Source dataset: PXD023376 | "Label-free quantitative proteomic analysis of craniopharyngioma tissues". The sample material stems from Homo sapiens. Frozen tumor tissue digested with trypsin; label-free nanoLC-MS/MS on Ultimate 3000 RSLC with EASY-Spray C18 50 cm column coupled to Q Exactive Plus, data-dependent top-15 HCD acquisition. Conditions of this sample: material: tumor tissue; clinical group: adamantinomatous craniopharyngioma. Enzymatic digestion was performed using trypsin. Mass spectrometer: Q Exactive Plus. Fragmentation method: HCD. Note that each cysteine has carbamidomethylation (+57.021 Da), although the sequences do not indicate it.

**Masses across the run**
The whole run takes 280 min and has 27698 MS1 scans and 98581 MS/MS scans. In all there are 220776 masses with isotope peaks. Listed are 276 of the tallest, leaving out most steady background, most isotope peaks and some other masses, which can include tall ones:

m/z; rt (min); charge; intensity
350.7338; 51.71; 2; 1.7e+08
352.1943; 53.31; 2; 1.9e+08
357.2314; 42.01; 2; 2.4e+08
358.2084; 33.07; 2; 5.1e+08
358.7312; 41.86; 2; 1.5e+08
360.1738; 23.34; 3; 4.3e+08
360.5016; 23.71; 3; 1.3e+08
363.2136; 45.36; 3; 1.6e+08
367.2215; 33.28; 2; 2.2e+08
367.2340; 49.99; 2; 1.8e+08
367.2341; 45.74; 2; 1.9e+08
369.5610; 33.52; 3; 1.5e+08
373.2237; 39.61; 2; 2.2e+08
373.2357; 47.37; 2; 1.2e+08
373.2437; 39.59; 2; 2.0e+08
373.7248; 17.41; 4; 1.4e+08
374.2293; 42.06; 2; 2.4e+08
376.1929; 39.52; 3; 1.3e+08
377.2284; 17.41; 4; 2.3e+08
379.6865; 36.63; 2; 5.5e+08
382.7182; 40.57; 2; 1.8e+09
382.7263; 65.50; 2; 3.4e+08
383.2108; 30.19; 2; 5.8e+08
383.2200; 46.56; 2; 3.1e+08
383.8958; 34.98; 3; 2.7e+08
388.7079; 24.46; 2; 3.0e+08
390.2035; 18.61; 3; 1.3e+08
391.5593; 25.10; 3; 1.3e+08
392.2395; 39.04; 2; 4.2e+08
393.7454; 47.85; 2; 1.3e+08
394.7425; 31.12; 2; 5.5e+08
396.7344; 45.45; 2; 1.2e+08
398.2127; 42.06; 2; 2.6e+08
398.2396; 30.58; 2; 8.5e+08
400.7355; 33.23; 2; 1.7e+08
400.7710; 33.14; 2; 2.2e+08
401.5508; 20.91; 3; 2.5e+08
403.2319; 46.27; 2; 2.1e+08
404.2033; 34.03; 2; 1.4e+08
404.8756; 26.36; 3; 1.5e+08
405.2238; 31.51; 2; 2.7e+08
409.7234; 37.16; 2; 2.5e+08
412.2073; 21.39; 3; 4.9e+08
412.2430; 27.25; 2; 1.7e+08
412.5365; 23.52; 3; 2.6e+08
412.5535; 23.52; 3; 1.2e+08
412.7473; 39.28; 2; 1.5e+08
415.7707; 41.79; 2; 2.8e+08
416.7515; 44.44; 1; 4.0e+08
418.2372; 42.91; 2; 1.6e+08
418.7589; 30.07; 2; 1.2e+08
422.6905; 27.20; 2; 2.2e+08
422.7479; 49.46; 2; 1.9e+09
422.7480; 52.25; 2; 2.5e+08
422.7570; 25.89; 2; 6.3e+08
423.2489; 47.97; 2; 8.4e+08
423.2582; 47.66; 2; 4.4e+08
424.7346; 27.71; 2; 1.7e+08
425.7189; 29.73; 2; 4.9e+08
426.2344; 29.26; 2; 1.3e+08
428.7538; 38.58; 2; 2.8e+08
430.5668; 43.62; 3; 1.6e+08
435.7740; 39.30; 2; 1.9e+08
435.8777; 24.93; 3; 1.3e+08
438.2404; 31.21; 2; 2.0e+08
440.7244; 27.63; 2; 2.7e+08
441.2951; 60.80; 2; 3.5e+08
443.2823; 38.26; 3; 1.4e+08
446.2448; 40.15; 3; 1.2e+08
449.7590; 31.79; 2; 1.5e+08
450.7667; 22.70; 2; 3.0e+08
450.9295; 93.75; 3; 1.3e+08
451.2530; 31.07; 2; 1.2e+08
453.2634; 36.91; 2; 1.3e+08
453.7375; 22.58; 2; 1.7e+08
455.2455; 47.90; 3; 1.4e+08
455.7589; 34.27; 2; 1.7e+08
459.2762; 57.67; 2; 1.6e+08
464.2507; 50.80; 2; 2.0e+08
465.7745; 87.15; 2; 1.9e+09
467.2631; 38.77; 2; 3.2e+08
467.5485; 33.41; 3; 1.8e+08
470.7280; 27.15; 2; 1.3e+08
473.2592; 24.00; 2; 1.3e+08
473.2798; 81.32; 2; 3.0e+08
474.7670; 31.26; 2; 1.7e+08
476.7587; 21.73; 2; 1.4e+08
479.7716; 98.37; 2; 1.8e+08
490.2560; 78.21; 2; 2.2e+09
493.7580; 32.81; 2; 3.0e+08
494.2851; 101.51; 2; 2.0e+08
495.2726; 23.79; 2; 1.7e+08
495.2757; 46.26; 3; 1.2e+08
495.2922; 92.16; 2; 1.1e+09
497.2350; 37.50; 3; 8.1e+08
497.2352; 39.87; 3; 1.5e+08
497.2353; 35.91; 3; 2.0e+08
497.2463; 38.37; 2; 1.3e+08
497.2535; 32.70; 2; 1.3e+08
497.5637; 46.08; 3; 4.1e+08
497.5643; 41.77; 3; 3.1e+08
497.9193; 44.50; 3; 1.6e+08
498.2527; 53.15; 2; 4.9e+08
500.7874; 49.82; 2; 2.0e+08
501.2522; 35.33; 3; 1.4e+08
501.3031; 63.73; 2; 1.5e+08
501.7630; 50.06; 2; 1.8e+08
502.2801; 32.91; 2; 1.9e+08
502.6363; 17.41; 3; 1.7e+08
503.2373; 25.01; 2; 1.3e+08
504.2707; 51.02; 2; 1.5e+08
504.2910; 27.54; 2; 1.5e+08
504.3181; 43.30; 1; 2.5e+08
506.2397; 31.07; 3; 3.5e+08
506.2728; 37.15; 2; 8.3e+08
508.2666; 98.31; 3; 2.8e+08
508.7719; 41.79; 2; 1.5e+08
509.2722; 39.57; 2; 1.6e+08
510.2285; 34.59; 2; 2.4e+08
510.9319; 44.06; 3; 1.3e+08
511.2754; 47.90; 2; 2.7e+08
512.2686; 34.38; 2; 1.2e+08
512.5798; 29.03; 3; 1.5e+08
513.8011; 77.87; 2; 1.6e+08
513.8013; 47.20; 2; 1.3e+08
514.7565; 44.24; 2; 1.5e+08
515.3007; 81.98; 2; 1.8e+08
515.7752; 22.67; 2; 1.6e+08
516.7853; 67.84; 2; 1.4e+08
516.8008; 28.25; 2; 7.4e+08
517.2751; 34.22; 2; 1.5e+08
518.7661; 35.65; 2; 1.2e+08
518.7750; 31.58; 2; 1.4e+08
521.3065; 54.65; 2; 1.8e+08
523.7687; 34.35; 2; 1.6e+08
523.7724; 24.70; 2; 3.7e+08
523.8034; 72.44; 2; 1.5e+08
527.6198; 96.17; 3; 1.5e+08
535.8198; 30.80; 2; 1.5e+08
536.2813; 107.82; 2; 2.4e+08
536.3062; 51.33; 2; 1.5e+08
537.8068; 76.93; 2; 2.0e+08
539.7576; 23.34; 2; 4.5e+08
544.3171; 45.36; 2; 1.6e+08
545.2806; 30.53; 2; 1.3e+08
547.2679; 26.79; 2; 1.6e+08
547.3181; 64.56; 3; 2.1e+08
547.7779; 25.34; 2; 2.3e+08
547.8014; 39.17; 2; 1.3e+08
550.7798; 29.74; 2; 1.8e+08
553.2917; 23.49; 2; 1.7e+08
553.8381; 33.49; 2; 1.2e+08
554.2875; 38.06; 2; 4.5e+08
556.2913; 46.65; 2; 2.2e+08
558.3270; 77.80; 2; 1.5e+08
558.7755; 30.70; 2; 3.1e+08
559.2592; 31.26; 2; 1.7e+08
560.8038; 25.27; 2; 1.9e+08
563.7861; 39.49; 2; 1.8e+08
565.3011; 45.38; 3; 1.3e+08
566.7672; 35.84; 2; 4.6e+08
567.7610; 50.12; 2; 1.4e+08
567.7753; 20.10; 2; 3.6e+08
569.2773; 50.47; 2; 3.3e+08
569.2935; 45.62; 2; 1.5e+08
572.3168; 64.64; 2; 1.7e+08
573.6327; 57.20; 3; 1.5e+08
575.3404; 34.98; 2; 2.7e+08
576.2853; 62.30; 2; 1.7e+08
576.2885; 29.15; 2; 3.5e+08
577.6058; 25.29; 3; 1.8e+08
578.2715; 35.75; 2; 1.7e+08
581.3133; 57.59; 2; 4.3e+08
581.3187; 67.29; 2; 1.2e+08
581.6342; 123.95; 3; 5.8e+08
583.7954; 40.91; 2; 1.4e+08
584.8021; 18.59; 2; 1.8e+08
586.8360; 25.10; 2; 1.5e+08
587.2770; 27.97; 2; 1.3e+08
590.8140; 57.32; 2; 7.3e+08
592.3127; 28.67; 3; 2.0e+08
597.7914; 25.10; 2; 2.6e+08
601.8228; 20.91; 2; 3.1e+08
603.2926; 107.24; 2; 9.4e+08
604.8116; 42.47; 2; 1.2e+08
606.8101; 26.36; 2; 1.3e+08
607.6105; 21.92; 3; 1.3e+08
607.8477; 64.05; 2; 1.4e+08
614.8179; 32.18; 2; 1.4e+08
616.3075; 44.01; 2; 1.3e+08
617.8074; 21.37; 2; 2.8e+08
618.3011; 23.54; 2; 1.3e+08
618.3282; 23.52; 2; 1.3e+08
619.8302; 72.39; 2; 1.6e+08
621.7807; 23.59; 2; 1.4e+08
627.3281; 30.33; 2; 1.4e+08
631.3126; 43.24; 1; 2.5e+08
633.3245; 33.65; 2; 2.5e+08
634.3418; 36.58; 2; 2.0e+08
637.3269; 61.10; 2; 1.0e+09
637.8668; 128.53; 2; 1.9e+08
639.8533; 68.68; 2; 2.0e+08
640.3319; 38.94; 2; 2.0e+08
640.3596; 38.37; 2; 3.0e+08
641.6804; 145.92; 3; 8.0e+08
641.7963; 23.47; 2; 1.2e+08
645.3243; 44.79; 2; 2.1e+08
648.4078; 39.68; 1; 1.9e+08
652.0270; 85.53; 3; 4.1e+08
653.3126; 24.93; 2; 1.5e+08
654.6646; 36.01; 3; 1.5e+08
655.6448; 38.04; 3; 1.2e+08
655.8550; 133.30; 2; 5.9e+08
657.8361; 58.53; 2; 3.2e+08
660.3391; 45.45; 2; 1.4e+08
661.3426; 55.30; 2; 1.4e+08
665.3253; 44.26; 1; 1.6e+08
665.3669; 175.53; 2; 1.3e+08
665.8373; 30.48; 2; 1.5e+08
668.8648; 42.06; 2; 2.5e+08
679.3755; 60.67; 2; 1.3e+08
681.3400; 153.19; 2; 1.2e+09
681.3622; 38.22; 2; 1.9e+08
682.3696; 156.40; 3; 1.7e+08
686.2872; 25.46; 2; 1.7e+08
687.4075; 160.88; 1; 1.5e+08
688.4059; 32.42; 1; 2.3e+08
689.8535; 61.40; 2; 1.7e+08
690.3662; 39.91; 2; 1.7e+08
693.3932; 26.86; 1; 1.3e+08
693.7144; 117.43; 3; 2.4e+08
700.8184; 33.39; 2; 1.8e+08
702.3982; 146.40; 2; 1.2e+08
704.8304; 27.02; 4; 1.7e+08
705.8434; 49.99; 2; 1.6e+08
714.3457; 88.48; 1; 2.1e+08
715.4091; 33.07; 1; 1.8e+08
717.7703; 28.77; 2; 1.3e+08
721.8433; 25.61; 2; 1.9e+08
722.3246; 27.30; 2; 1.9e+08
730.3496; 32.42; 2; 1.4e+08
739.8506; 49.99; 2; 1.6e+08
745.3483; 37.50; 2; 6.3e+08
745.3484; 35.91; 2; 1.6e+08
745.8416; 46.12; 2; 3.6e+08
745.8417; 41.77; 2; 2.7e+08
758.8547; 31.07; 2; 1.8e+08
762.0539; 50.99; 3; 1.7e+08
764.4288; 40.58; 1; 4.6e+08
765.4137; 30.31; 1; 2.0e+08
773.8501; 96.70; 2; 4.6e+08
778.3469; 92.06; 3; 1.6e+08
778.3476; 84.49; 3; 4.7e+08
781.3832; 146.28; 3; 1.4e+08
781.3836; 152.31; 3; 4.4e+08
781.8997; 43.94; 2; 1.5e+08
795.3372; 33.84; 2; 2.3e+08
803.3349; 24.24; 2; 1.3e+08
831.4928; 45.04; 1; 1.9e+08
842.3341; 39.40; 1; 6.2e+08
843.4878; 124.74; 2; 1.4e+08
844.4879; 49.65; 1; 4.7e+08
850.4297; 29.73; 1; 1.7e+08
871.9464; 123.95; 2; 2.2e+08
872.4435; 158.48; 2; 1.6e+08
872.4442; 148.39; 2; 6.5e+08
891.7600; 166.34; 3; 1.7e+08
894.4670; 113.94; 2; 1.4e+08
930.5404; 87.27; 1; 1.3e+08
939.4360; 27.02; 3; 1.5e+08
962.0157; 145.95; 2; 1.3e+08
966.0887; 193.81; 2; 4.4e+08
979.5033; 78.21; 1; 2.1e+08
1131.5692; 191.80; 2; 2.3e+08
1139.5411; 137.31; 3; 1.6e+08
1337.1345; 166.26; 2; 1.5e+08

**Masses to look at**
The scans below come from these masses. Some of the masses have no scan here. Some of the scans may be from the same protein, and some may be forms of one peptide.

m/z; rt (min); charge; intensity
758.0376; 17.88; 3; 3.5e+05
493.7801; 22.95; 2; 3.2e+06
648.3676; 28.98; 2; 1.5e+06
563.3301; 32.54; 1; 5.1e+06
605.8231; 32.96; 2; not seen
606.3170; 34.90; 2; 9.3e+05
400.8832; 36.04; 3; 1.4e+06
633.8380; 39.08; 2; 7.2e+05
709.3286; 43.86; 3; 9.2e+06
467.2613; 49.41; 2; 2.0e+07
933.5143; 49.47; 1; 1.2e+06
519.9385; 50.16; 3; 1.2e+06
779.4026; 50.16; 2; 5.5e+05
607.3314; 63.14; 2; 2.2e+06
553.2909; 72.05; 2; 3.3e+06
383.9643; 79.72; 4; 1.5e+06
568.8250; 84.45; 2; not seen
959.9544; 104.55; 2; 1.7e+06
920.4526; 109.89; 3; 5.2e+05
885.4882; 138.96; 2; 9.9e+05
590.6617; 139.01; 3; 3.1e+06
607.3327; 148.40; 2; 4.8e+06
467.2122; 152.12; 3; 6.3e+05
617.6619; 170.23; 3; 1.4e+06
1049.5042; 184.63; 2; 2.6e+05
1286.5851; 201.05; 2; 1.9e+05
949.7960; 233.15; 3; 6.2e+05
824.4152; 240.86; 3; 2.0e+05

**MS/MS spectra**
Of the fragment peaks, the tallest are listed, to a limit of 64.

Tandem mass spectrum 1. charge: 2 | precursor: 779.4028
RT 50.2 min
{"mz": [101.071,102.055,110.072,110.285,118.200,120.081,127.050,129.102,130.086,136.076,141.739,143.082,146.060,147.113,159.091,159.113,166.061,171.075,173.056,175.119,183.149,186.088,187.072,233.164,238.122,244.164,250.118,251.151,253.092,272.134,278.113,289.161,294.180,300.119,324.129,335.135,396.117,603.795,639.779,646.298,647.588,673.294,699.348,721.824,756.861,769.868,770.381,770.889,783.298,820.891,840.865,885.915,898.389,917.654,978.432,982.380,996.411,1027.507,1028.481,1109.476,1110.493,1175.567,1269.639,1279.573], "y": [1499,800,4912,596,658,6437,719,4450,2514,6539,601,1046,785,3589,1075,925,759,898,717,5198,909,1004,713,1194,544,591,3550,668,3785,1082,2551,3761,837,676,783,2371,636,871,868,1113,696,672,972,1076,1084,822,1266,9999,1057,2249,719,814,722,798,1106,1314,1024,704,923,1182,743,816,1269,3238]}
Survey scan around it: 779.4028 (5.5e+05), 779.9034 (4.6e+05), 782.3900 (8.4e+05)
Peak annotations: 101.07 (immonium Q), 102.06 (immonium E), 175.12 (y_1), 272.13 (b_2), 289.16 (y_2), 770.89 (parent-NH3++), 1027.51 (b_9), 1269.64 (b_11)
Peptide matches:
- RDNALELSQLENR - 90%
From: Angiopoietin-related protein 2 (ANGPTL2, Q9UKU9)

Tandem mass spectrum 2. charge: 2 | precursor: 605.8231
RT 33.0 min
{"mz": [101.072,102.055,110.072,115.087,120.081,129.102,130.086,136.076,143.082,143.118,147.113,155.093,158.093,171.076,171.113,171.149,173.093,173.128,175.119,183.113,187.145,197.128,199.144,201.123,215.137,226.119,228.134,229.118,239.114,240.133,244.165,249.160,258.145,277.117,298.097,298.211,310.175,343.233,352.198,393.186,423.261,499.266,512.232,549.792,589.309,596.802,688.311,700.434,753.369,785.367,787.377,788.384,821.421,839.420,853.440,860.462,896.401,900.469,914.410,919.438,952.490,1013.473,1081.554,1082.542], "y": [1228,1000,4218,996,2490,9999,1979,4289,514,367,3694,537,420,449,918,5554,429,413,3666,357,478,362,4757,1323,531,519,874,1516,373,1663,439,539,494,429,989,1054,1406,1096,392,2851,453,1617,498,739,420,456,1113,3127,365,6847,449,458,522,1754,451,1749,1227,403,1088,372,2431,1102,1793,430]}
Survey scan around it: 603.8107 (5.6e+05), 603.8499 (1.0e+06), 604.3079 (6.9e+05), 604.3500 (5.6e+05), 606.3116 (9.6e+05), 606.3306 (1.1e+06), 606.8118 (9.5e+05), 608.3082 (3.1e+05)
Peak annotations: 102.06 (immonium E), 129.10 (y_1-H2O), 130.09 (y_1-NH3), 136.08 (immonium Y), 147.11 (y_1), 240.13 (b_2-H2O), 258.15 (b_2), 310.18 (y_2), 343.23 (a_3), 423.26 (y_3), 596.80 (parent-NH3++), 787.38 (b_7), 788.38 (b_7 M+1), 839.42 (y_7), 900.47 (b_8), 952.49 (y_8), 1081.55 (y_9)
Peptide matches:
- KELSAEELYK at M+1 - 99%
From: Eukaryotic translation initiation factor 4 gamma 3 (EIF4G3, O43432)

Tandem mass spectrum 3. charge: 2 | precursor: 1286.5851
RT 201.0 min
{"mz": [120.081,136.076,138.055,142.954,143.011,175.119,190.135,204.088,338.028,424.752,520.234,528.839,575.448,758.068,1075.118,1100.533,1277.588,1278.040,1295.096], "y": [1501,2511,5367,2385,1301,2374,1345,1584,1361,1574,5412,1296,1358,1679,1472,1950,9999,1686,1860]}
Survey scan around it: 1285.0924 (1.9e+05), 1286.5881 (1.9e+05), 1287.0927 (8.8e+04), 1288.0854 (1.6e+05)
Peak annotations: none
Peptide matches: no confident match

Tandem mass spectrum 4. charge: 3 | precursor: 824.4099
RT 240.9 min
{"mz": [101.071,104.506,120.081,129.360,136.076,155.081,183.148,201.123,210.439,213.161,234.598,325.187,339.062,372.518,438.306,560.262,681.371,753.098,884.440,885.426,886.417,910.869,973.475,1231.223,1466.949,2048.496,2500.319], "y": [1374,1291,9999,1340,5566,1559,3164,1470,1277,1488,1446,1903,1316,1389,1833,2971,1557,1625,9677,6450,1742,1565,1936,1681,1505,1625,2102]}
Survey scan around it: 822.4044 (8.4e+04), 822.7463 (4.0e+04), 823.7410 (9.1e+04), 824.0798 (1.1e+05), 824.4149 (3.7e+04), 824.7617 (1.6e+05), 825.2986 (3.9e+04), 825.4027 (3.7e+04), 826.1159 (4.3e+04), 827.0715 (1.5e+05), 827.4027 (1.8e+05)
Peak annotations: none
Peptide matches: no reliable match

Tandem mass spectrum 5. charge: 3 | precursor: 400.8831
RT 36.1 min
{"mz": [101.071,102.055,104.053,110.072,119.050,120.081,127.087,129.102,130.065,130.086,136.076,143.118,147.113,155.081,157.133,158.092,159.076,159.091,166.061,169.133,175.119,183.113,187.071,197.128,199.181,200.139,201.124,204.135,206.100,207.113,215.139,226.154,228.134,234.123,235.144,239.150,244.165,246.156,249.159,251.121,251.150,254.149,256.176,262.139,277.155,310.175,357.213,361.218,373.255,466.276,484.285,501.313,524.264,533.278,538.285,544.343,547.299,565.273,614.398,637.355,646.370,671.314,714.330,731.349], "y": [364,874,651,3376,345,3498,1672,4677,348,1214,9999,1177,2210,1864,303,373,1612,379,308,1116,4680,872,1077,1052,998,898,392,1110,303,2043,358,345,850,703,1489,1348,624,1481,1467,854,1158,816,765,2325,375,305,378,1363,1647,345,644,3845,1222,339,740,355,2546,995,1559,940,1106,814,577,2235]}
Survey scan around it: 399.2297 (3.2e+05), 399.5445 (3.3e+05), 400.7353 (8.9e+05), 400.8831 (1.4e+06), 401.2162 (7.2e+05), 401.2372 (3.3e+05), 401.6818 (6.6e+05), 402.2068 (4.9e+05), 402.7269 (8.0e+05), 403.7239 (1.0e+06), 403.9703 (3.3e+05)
Peak annotations: 102.06 (immonium E), 110.07 (immonium H), 129.10 (y_1-H2O), 130.09 (y_1-NH3), 136.08 (immonium Y), 147.11 (y_1), 244.17 (y_4++), 251.15 (b_2), 357.21 (y_3-NH3), 544.34 (y_5), 714.33 (b_6)
Peptide matches:
- LHYNEGLNIK - 90%
From: Protein phosphatase inhibitor 2 family member B (PPP1R2B, Q6NXS1) (or a close relative)

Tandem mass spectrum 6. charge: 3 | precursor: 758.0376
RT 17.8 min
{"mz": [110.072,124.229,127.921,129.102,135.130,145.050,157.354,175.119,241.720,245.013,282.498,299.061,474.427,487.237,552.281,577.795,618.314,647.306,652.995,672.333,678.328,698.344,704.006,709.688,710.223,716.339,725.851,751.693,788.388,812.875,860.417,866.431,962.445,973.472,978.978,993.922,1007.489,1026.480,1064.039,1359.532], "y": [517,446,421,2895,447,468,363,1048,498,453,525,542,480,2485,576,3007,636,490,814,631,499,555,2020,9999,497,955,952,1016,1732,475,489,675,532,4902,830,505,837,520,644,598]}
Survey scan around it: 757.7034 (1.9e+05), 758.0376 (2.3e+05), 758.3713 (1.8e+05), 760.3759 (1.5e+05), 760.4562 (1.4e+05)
Peak annotations: none
Peptide matches: no peptide assigned

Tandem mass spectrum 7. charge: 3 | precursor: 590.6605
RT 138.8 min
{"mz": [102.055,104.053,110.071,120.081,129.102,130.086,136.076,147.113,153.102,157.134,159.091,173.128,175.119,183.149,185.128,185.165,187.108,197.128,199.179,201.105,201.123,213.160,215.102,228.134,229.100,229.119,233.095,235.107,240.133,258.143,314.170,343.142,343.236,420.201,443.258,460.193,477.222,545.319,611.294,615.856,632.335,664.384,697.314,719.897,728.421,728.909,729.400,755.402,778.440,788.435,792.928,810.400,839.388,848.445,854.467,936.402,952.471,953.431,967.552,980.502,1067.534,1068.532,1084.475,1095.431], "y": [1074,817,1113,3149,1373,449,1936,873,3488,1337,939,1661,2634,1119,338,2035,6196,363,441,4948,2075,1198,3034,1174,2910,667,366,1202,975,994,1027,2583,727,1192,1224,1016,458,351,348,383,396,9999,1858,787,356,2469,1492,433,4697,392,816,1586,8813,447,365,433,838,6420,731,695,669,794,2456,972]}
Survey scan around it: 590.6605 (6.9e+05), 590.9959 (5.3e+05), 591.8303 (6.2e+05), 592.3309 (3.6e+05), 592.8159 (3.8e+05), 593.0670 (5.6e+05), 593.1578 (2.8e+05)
Peak annotations: 102.06 (immonium E), 136.08 (immonium Y), 159.09 (immonium W), 175.12 (y_1), 187.11 (a_2), 215.10 (b_2), 314.17 (b_3), 615.86 (y_9++), 664.38 (y_10++), 719.90 (y_11-H2O++), 728.91 (y_11++), 778.44 (y_12++), 848.45 (y_6)
Peptide matches:
- DVVEPLLRPQWYVR - 90%
From: Valine--tRNA ligase (VARS1, P26640)

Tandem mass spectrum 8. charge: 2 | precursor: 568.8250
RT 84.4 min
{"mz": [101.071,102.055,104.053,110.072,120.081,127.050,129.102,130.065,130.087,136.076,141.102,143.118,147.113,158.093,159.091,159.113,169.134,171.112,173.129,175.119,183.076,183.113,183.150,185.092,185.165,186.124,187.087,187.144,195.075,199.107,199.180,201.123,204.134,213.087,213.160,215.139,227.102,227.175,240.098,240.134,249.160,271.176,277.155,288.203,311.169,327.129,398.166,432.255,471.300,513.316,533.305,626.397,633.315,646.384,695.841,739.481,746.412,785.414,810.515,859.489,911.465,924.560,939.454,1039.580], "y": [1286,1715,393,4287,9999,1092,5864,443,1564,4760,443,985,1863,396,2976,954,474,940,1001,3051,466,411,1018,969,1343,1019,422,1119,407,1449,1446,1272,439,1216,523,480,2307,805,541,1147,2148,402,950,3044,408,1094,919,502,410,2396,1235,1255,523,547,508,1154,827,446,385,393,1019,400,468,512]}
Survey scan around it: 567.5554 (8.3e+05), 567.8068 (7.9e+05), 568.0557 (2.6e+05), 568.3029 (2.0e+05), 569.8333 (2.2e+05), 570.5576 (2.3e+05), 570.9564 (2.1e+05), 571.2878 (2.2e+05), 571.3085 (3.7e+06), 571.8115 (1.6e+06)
Peak annotations: 158.09 (y_1-NH3), 175.12 (y_1), 185.09 (a_2), 195.08 (b_2-H2O), 213.09 (b_2), 271.18 (y_2-NH3), 288.20 (y_2), 327.13 (b_3), 398.17 (b_4), 513.32 (y_5), 626.40 (y_6), 739.48 (y_7), 810.52 (y_8), 924.56 (y_9), 1039.58 (y_10)
Peptide matches:
- PDNALLPAGLR - 99%
From: Tropomodulin-1 (TMOD1, P28289)

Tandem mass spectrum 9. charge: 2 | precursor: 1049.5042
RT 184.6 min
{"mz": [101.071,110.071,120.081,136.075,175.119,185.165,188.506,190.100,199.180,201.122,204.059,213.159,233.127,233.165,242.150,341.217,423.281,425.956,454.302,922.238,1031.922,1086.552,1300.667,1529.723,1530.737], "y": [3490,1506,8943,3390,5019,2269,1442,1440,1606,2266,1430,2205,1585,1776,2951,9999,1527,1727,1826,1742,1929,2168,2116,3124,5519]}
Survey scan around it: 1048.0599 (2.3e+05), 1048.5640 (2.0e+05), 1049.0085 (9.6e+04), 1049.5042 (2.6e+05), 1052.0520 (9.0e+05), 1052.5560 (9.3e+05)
Peak annotations: none
Peptide matches: not identified

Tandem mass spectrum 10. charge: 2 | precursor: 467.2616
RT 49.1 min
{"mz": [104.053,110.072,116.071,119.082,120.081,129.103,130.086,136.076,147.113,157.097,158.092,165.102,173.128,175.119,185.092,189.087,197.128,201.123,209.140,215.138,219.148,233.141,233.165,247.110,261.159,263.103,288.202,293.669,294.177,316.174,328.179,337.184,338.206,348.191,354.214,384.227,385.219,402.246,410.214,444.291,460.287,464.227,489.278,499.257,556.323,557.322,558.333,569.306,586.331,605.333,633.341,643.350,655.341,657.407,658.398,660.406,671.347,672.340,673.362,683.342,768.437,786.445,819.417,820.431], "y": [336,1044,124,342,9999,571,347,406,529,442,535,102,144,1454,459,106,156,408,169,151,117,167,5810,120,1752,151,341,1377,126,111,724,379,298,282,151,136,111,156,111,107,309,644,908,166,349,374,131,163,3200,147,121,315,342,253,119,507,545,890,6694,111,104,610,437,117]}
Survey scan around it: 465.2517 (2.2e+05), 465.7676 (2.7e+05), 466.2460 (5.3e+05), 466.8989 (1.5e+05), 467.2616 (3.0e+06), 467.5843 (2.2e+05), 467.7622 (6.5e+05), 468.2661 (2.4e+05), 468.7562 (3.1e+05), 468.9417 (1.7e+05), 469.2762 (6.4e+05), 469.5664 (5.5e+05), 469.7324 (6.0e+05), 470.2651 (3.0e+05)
Peak annotations: 120.08 (immonium F), 157.10 (SP-CO internal), 158.09 (y_1-NH3), 173.13 (LS-CO internal), 175.12 (y_1), 185.09 (SP internal), 201.12 (LS internal), 233.17 (a_2), 261.16 (b_2), 288.20 (y_2), 293.67 (y_5++), 328.18 (y_6-H2O++), 337.18 (y_6++), 348.19 (b_3), 385.22 (y_3-NH3), 402.25 (y_3), 489.28 (y_4), 569.31 (y_5-NH3), 586.33 (y_5), 673.36 (y_6), 768.44 (y_7-H2O), 786.45 (y_7)
Peptide matches:
- FLSPSNLR - 99%
From: Metalloreductase STEAP4 (STEAP4, Q687X5)

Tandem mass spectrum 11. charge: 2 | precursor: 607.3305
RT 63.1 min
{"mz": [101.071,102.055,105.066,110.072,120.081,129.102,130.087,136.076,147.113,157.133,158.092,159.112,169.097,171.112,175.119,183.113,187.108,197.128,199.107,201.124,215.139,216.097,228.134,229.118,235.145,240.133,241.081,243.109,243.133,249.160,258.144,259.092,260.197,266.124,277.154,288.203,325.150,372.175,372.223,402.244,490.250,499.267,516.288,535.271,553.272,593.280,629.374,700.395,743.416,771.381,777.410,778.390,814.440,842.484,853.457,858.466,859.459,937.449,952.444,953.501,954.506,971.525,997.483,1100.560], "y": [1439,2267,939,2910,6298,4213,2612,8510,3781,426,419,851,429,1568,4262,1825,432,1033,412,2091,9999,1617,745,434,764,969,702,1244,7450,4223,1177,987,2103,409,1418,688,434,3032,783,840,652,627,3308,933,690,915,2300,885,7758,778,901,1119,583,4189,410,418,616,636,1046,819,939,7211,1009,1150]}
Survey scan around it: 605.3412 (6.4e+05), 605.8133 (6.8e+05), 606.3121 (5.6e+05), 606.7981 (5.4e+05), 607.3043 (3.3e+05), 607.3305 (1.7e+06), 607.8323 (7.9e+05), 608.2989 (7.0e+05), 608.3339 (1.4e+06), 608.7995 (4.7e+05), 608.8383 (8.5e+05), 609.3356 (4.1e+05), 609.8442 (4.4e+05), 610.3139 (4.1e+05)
Peak annotations: 102.06 (immonium E), 158.09 (y_1-NH3), 175.12 (y_1), 201.12 (EV-CO internal), 215.14 (a_2), 228.13 (NL internal), 229.12 (EV internal), 241.08 (EE-H2O internal), 243.13 (b_2), 259.09 (EE internal), 288.20 (y_2), 372.18 (b_3), 402.24 (y_3), 499.27 (y_4-NH3), 516.29 (y_4), 629.37 (y_5), 743.42 (y_6), 842.48 (y_7), 954.51 (y_8-NH3), 971.53 (y_8), 1100.56 (y_9)
Peptide matches:
- LEEVNLNNIR - 99%
From: Tropomodulin-1 (TMOD1, P28289)

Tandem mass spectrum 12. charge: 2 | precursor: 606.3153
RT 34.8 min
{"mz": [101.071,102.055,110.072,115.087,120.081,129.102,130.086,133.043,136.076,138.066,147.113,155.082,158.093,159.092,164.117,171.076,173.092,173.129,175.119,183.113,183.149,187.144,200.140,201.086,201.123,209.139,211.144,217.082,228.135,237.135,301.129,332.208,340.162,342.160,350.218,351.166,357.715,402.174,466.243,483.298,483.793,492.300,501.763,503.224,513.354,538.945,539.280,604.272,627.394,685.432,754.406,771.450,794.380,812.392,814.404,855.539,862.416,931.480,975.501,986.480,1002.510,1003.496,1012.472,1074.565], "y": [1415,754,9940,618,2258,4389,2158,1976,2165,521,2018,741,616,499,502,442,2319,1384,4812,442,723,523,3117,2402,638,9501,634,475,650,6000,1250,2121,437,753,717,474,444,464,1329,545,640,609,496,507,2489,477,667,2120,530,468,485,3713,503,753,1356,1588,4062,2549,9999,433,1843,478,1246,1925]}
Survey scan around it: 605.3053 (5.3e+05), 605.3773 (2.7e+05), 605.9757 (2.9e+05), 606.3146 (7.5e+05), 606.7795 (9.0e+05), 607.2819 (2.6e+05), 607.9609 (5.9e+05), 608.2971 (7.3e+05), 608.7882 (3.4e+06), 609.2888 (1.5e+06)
Peak annotations: 101.07 (immonium Q), 110.07 (immonium H), 158.09 (y_1-NH3), 175.12 (y_1), 209.14 (a_2), 237.14 (b_2), 332.21 (b_3-H2O), 350.22 (b_3), 862.42 (y_8), 975.50 (y_9), 1074.57 (y_10)
Peptide matches:
- HVIGLQMGSNR - 40%
From: Transgelin (TAGLN, Q01995), if the peptide is right

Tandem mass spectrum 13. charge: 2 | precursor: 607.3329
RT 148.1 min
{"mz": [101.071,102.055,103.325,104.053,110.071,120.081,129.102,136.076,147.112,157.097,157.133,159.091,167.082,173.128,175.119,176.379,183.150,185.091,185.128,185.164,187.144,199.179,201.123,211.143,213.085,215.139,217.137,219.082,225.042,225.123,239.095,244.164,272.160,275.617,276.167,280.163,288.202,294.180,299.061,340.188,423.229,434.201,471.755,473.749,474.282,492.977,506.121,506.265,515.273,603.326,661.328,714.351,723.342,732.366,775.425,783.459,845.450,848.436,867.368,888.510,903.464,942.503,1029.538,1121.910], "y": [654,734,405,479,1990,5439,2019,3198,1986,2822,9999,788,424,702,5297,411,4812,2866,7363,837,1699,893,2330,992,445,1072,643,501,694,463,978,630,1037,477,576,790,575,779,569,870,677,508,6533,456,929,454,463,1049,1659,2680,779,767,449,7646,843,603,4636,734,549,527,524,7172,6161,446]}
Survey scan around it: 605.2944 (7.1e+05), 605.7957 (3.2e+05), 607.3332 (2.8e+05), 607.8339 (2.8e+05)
Peak annotations: 102.06 (immonium E), 157.10 (SP-CO internal), 157.13 (a_2), 159.09 (immonium W), 167.08 (SP-H2O internal), 173.13 (LS-CO internal), 175.12 (y_1), 183.15 (PL-CO internal), 185.09 (SP internal), 185.13 (b_2), 201.12 (LS internal), 211.14 (PL internal), 244.16 (a_3), 272.16 (b_3), 288.20 (y_2), 340.19 (PLE internal), 423.23 (y_6++), 471.76 (y_7++), 474.28 (y_3), 506.27 (y_8-H2O++), 515.27 (y_8++), 603.33 (y_4), 714.35 (y_5-H2O), 732.37 (y_5), 845.45 (y_6), 942.50 (y_7), 1029.54 (y_8)
Peptide matches:
- ALSPLEEWLR - 99%
From: Valine--tRNA ligase (VARS1, P26640)

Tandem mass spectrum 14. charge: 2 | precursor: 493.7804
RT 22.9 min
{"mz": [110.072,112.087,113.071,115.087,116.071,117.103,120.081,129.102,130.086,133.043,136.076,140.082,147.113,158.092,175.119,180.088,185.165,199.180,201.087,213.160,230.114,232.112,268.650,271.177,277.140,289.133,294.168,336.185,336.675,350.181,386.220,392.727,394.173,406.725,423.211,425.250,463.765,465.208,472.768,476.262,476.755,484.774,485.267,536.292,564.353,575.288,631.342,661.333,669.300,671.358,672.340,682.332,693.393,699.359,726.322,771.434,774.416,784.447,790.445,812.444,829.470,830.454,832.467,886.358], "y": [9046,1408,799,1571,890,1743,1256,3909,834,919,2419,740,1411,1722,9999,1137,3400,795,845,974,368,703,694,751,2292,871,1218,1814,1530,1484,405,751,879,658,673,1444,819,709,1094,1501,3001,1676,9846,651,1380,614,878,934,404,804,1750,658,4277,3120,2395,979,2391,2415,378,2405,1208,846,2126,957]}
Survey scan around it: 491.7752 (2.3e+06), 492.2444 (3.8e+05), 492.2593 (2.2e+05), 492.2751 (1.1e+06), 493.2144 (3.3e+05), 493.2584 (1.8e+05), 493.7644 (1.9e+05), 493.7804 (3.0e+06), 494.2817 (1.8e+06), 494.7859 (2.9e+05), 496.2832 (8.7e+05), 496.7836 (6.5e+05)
Peak annotations: 110.07 (immonium H), 112.09 (immonium R-NH3), 136.08 (immonium Y), 158.09 (y_1-NH3), 175.12 (y_1), 268.65 (b_4++), 271.18 (y_2-NH3), 277.14 (b_2-NH3), 294.17 (b_2), 350.18 (b_5++), 406.73 (b_6++), 423.21 (b_3), 425.25 (y_6++), 484.77 (parent-H2O++), 485.27 (parent-NH3++), 536.29 (b_4), 564.35 (y_4), 671.36 (a_5), 682.33 (b_5-NH3), 693.39 (y_5), 699.36 (b_5), 784.45 (a_6), 812.44 (b_6), 832.47 (y_6-NH3)
Peptide matches:
- HRELYLR - 99%
From: Very-long-chain (3R)-3-hydroxyacyl-CoA dehydratase 3 (HACD3, Q9P035)

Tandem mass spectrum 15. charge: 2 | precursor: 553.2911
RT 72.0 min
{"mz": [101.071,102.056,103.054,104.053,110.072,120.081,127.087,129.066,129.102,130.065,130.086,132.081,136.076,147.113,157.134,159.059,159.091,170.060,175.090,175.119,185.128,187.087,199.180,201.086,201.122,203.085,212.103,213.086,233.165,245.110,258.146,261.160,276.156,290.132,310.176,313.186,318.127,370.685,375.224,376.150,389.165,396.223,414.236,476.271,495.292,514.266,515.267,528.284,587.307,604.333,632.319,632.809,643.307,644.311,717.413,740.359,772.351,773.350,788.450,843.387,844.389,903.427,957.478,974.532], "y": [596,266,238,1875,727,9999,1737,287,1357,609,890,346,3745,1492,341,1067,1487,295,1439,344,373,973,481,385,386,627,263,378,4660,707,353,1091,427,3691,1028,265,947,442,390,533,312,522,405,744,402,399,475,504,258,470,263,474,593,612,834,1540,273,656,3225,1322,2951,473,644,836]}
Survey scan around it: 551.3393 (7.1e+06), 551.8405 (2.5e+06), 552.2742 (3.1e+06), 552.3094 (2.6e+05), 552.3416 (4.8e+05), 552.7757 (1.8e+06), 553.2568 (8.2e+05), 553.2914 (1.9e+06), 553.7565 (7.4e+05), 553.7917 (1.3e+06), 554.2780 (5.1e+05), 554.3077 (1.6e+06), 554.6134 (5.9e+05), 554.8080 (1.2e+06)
Peak annotations: 101.07 (immonium Q), 102.06 (immonium E), 104.05 (immonium M), 129.10 (y_1-H2O), 130.09 (y_1-NH3), 147.11 (y_1), 159.09 (immonium W), 258.15 (y_2-H2O), 276.16 (y_2), 290.13 (a_2), 313.19 (ALQ internal), 318.13 (b_2), 375.22 (y_3), 389.17 (b_3), 414.24 (ALQT internal), 476.27 (y_4), 587.31 (y_5-NH3), 604.33 (y_5), 717.41 (y_6), 788.45 (y_7), 974.53 (y_8)
Peptide matches:
- MWALQTVEK - 99%
From: Transmembrane protein 205 (TMEM205, Q6UW68)

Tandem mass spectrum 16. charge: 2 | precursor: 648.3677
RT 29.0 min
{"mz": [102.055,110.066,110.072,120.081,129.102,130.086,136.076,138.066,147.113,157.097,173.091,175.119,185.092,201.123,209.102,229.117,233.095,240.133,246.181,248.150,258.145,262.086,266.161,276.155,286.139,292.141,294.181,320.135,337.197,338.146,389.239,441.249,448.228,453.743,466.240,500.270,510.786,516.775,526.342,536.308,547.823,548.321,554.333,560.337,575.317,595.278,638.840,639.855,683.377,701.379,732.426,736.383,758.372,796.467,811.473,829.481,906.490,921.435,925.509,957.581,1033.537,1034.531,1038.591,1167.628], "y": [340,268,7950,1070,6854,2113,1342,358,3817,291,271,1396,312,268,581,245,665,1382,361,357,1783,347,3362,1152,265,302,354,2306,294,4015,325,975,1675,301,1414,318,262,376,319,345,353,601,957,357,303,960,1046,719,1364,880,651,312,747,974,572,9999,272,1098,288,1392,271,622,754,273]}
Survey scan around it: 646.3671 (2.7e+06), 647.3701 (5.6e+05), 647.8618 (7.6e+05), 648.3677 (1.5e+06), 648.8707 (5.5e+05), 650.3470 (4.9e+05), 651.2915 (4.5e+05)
Peak annotations: 102.06 (immonium E), 110.07 (immonium H), 129.10 (y_1-H2O), 130.09 (y_1-NH3), 147.11 (y_1), 240.13 (b_2-H2O), 246.18 (y_2), 258.15 (b_2), 500.27 (b_4), 516.78 (b_9-H2O++), 560.34 (y_5), 575.32 (b_10++), 639.86 (parent-NH3++), 796.47 (y_7), 925.51 (y_8), 1033.54 (b_9-NH3), 1038.59 (y_9), 1167.63 (y_10)
Peptide matches:
- KELEHVNLSVK - 95%
From: Golgin subfamily A member 4 (GOLGA4, Q13439)
Apparently also in the isolation window: EAHKPPVFIEK (2+), giving 276.16 (y_2), 338.15 (b_3), 389.24 (y_3), 466.24 (b_4), 536.31 (y_4), 732.43 (y_6), 829.48 (y_7), 957.58 (y_8)

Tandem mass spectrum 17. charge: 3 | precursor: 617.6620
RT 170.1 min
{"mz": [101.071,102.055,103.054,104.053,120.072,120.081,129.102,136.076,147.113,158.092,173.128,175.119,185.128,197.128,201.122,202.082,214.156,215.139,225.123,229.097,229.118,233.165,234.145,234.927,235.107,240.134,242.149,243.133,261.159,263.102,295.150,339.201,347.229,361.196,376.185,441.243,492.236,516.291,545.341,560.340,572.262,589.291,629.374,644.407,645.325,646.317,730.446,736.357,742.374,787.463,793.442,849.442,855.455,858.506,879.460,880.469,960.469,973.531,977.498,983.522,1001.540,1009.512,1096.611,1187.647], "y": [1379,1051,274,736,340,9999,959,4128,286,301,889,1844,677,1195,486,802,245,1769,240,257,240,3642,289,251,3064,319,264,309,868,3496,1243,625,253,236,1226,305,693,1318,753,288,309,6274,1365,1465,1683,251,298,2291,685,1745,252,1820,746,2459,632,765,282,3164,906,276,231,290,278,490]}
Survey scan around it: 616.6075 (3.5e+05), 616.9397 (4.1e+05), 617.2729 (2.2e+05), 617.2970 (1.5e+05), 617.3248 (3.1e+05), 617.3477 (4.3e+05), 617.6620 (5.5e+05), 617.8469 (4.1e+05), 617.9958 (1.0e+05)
Peak annotations: 101.07 (immonium Q), 102.06 (a_1), 104.05 (immonium M), 120.08 (immonium F), 136.08 (immonium Y), 158.09 (y_1-NH3), 175.12 (y_1), 214.16 (LQ-CO internal), 215.14 (a_2), 225.12 (b_2-H2O), 233.17 (LF-CO internal), 242.15 (LQ internal), 243.13 (b_2), 261.16 (LF internal), 295.15 (y_4++), 339.20 (PLQ internal), 361.20 (y_2), 492.24 (y_3), 572.26 (y_4-NH3), 589.29 (y_4), 645.33 (b_5-H2O), 646.32 (b_5-NH3), 736.36 (y_5), 742.37 (b_6-H2O), 849.44 (y_6), 855.46 (b_7-H2O), 960.47 (y_7-NH3), 973.53 (a_8), 977.50 (y_7), 983.52 (b_8-H2O), 1001.54 (b_8), 1096.61 (b_9-H2O), 1187.65 (y_9)
Peptide matches:
- EIEKYPLQLFPMWR at M+1 - 99%
From: Metalloreductase STEAP4 (STEAP4, Q687X5)

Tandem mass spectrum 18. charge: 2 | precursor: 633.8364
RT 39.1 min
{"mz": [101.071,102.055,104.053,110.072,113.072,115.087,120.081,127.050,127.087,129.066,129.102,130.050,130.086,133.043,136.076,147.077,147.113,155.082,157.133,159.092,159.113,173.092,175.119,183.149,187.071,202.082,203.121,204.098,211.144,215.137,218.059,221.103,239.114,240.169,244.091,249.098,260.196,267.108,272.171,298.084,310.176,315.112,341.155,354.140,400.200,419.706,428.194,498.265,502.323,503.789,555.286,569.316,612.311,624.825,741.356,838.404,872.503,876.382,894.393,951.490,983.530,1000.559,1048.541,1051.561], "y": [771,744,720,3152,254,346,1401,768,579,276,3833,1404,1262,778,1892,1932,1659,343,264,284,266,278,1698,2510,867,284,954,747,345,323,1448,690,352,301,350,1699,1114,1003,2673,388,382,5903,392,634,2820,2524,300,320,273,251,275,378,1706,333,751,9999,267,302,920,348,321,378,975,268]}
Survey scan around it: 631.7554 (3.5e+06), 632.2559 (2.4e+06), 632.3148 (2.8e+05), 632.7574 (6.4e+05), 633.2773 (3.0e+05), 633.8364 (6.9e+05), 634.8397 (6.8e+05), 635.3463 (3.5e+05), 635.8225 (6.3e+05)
Peak annotations: 101.07 (immonium Q), 102.06 (a_1), 110.07 (immonium H), 129.10 (y_1-H2O), 130.09 (y_1-NH3), 147.11 (y_1), 239.11 (a_2), 249.10 (b_2-H2O), 260.20 (y_2), 267.11 (b_2), 502.32 (y_4), 569.32 (y_9++), 624.83 (parent-H2O++), 872.50 (y_7), 876.38 (b_7-H2O), 894.39 (b_7), 983.53 (y_8-NH3), 1000.56 (y_8)
Peptide matches:
- EHQQELEILK - 99%
From: Golgin subfamily A member 4 (GOLGA4, Q13439)

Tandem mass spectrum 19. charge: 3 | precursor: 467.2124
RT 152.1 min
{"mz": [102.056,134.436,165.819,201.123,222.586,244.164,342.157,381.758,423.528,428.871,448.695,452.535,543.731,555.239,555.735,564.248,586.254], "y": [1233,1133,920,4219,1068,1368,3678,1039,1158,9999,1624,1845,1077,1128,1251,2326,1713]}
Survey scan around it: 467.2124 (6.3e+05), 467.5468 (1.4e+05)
Peak annotations: 102.06 (immonium E), 201.12 (b_2), 244.16 (y_2)
Peptide matches:
- TVEITDSTM[+15.9949]CPK at M+2 - 35%
From: FERM and PDZ domain-containing protein 4 (FRMPD4, Q14CM0), if the peptide is right

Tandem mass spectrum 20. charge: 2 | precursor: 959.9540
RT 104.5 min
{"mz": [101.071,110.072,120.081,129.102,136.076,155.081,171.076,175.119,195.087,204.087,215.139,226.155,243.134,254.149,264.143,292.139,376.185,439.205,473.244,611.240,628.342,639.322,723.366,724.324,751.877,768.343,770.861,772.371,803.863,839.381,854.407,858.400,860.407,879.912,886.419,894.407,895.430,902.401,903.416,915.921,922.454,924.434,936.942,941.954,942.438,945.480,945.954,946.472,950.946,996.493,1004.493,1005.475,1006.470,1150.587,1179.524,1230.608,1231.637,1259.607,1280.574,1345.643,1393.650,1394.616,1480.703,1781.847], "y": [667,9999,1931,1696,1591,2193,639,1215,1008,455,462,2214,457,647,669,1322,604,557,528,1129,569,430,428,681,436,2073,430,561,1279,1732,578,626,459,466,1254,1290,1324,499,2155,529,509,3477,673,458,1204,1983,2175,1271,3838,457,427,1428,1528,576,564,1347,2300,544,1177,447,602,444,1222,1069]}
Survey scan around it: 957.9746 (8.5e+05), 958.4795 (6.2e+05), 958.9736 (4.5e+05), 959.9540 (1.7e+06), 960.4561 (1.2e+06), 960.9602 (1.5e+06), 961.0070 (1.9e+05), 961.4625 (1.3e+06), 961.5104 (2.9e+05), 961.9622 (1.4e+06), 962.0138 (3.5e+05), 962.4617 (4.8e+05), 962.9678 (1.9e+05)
Peak annotations: none
Peptide matches: unidentified

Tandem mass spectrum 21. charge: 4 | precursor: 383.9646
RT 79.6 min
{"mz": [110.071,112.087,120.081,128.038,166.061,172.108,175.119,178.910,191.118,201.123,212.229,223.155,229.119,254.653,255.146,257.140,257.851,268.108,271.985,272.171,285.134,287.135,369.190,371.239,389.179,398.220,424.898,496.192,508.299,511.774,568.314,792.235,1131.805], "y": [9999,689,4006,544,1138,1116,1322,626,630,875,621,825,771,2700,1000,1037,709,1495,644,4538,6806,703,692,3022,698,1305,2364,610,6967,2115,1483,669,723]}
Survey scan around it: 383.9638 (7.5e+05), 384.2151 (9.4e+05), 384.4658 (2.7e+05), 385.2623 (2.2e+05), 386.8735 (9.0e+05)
Peak annotations: 110.07 (immonium H), 112.09 (immonium R-NH3), 120.08 (immonium F), 175.12 (y_1), 201.12 (ID-CO internal), 229.12 (ID internal), 254.65 (y_4++), 255.15 (y_2-NH3), 257.14 (FH-CO internal), 272.17 (y_2), 285.13 (FH internal), 287.14 (TNA internal), 371.24 (y_3), 398.22 (b_3), 424.90 (y_11+++), 508.30 (y_4), 511.77 (y_9++), 568.31 (y_10++)
Peptide matches:
- IFHIDTNALHVPR - 99%
From: Actin-like protein 6B (ACTL6B, O94805)

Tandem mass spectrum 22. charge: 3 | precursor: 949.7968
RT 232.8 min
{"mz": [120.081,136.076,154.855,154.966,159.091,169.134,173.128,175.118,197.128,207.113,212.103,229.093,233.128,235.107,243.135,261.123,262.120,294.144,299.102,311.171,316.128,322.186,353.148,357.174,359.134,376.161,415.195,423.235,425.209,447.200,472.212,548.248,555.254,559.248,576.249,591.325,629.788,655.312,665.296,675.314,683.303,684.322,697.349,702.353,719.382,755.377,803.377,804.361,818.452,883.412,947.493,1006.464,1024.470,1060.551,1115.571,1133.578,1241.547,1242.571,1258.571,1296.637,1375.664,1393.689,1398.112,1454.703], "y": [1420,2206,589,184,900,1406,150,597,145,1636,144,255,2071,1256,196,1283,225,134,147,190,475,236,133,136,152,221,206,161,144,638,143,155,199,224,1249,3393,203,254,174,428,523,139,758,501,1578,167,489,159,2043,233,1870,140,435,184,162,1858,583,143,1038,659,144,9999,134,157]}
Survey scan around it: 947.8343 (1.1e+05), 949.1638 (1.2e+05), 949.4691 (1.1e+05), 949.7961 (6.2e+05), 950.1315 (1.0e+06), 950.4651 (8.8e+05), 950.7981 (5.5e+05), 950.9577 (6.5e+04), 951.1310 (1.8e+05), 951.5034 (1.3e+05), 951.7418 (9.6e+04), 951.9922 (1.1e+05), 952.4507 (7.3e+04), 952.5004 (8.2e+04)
Peak annotations: 120.08 (immonium F), 136.08 (immonium Y), 159.09 (immonium W), 169.13 (PV-CO internal), 175.12 (y_1), 197.13 (PV internal), 207.11 (a_2), 212.10 (NP internal), 229.09 (NN internal), 233.13 (PY-CO internal), 235.11 (b_2), 261.12 (PY internal), 262.12 (FN internal), 311.17 (NPV internal), 316.13 (WE internal), 322.19 (y_2), 357.17 (EVQ internal), 376.16 (FNN internal), 415.20 (WEV internal), 423.24 (y_3), 447.20 (PYW internal), 591.33 (y_5), 655.31 (a_6), 665.30 (b_6-H2O), 675.31 (PYWEV internal), 683.30 (b_6), 697.35 (y_11++), 702.35 (y_6-NH3), 719.38 (y_6), 803.38 (PYWEVQ internal), 818.45 (y_7), 883.41 (b_8), 947.49 (y_8), 1115.57 (y_9-H2O), 1133.58 (y_9), 1241.55 (b_11-NH3), 1258.57 (b_11), 1296.64 (y_10), 1393.69 (y_11), 1454.70 (b_13)
Peptide matches:
- AYYN[+0.9840]GISLFNNPVPYWEVQPATFR - 95%
From: Biglycan (BGN, P21810)

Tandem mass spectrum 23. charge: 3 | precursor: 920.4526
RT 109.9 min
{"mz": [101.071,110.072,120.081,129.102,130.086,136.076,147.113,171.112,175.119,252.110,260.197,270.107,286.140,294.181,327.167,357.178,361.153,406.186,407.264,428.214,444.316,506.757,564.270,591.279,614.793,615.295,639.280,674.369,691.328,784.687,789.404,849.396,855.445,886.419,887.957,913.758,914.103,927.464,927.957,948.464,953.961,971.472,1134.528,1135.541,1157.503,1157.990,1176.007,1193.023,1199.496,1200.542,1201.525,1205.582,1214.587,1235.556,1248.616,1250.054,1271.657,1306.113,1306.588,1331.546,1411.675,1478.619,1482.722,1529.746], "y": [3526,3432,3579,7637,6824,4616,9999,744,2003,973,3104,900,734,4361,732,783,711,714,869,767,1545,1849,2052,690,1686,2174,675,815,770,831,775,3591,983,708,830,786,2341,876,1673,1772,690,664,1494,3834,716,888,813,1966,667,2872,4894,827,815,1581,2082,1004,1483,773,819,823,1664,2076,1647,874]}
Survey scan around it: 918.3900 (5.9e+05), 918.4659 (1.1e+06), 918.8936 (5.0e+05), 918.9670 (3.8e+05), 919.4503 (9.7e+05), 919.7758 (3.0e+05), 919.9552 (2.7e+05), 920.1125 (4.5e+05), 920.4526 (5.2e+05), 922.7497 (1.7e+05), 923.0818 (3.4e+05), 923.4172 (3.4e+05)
Peak annotations: 101.07 (immonium Q), 110.07 (immonium H), 120.08 (immonium F), 129.10 (y_1-H2O), 130.09 (y_1-NH3), 136.08 (immonium Y), 147.11 (y_1), 260.20 (y_2), 270.11 (b_3-NH3), 444.32 (y_4), 506.76 (y_9++), 674.37 (y_6), 789.40 (b_7), 914.10 (parent-NH3+++), 1157.50 (b_20++), 1193.02 (b_21++), 1306.11 (b_23++)
Peptide matches:
- TGQIFNQSYSKFDTKSHNDDALLK at M+2 - 40%
- TGQIFNQSYSKFDTKSHN[+0.9840]DDALLK at M+1 - 15%
- TGQIFN[+0.9840]QSYSKFDTKSHNDDALLK at M+1 - 5%
From: Growth hormone variant (GH2, P01242), if the peptide is right

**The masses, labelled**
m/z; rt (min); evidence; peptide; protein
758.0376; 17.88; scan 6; unassigned; -
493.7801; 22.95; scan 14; HRELYLR; HACD3
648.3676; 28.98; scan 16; KELEHVNLSVK; GOLGA4
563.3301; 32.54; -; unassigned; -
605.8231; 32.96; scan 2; KELSAEELYK at M+1; EIF4G3
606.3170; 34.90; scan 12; HVIGLQMGSNR (only a guess); TAGLN, if the peptide is right
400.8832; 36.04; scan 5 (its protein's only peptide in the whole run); LHYNEGLNIK; PPP1R2B (or a close relative) (rests on one peptide)
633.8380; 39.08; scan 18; EHQQELEILK; GOLGA4
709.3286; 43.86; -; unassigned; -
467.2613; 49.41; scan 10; FLSPSNLR; STEAP4
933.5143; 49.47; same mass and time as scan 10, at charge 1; FLSPSNLR; STEAP4
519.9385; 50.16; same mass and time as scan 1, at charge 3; RDNALELSQLENR; ANGPTL2
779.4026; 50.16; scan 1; RDNALELSQLENR; ANGPTL2
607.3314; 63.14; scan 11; LEEVNLNNIR; TMOD1
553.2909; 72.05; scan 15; MWALQTVEK; TMEM205
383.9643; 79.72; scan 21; IFHIDTNALHVPR; ACTL6B
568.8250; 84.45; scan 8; PDNALLPAGLR; TMOD1
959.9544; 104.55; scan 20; unassigned; -
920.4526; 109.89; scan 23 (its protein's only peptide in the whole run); TGQIFNQSYSKFDTKSHNDDALLK at M+2 (only a guess); GH2, if the peptide is right (rests on one peptide)
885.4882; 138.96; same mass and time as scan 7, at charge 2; DVVEPLLRPQWYVR; VARS1
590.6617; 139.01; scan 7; DVVEPLLRPQWYVR; VARS1
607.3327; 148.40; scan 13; ALSPLEEWLR; VARS1
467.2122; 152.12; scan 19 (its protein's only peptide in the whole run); TVEITDSTM[+15.9949]CPK at M+2 (only a guess); FRMPD4, if the peptide is right (rests on one peptide)
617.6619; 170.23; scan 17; EIEKYPLQLFPMWR at M+1; STEAP4
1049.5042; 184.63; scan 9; unassigned; -
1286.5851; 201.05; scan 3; unassigned; -
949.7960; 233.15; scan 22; AYYN[+0.9840]GISLFNNPVPYWEVQPATFR; BGN
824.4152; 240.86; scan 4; unassigned; -

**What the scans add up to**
- Scans 7 and 13: 2 peptides of Valine--tRNA ligase (VARS1, P26640). These scans cover residues 138-147 and 668-681 of its 1264 residues.
- Scans 8 and 11: 2 peptides of Tropomodulin-1 (TMOD1, P28289). These scans cover residues 39-49 and 197-206 of its 359 residues.
- Scans 10 and 17: 2 peptides of Metalloreductase STEAP4 (STEAP4, Q687X5). These scans cover residues 188-201 and 406-413 of its 459 residues.
- Scans 16 and 18: 2 peptides of Golgin subfamily A member 4 (GOLGA4, Q13439). These scans cover residues 1606-1616 and 1959-1968 of its 2230 residues.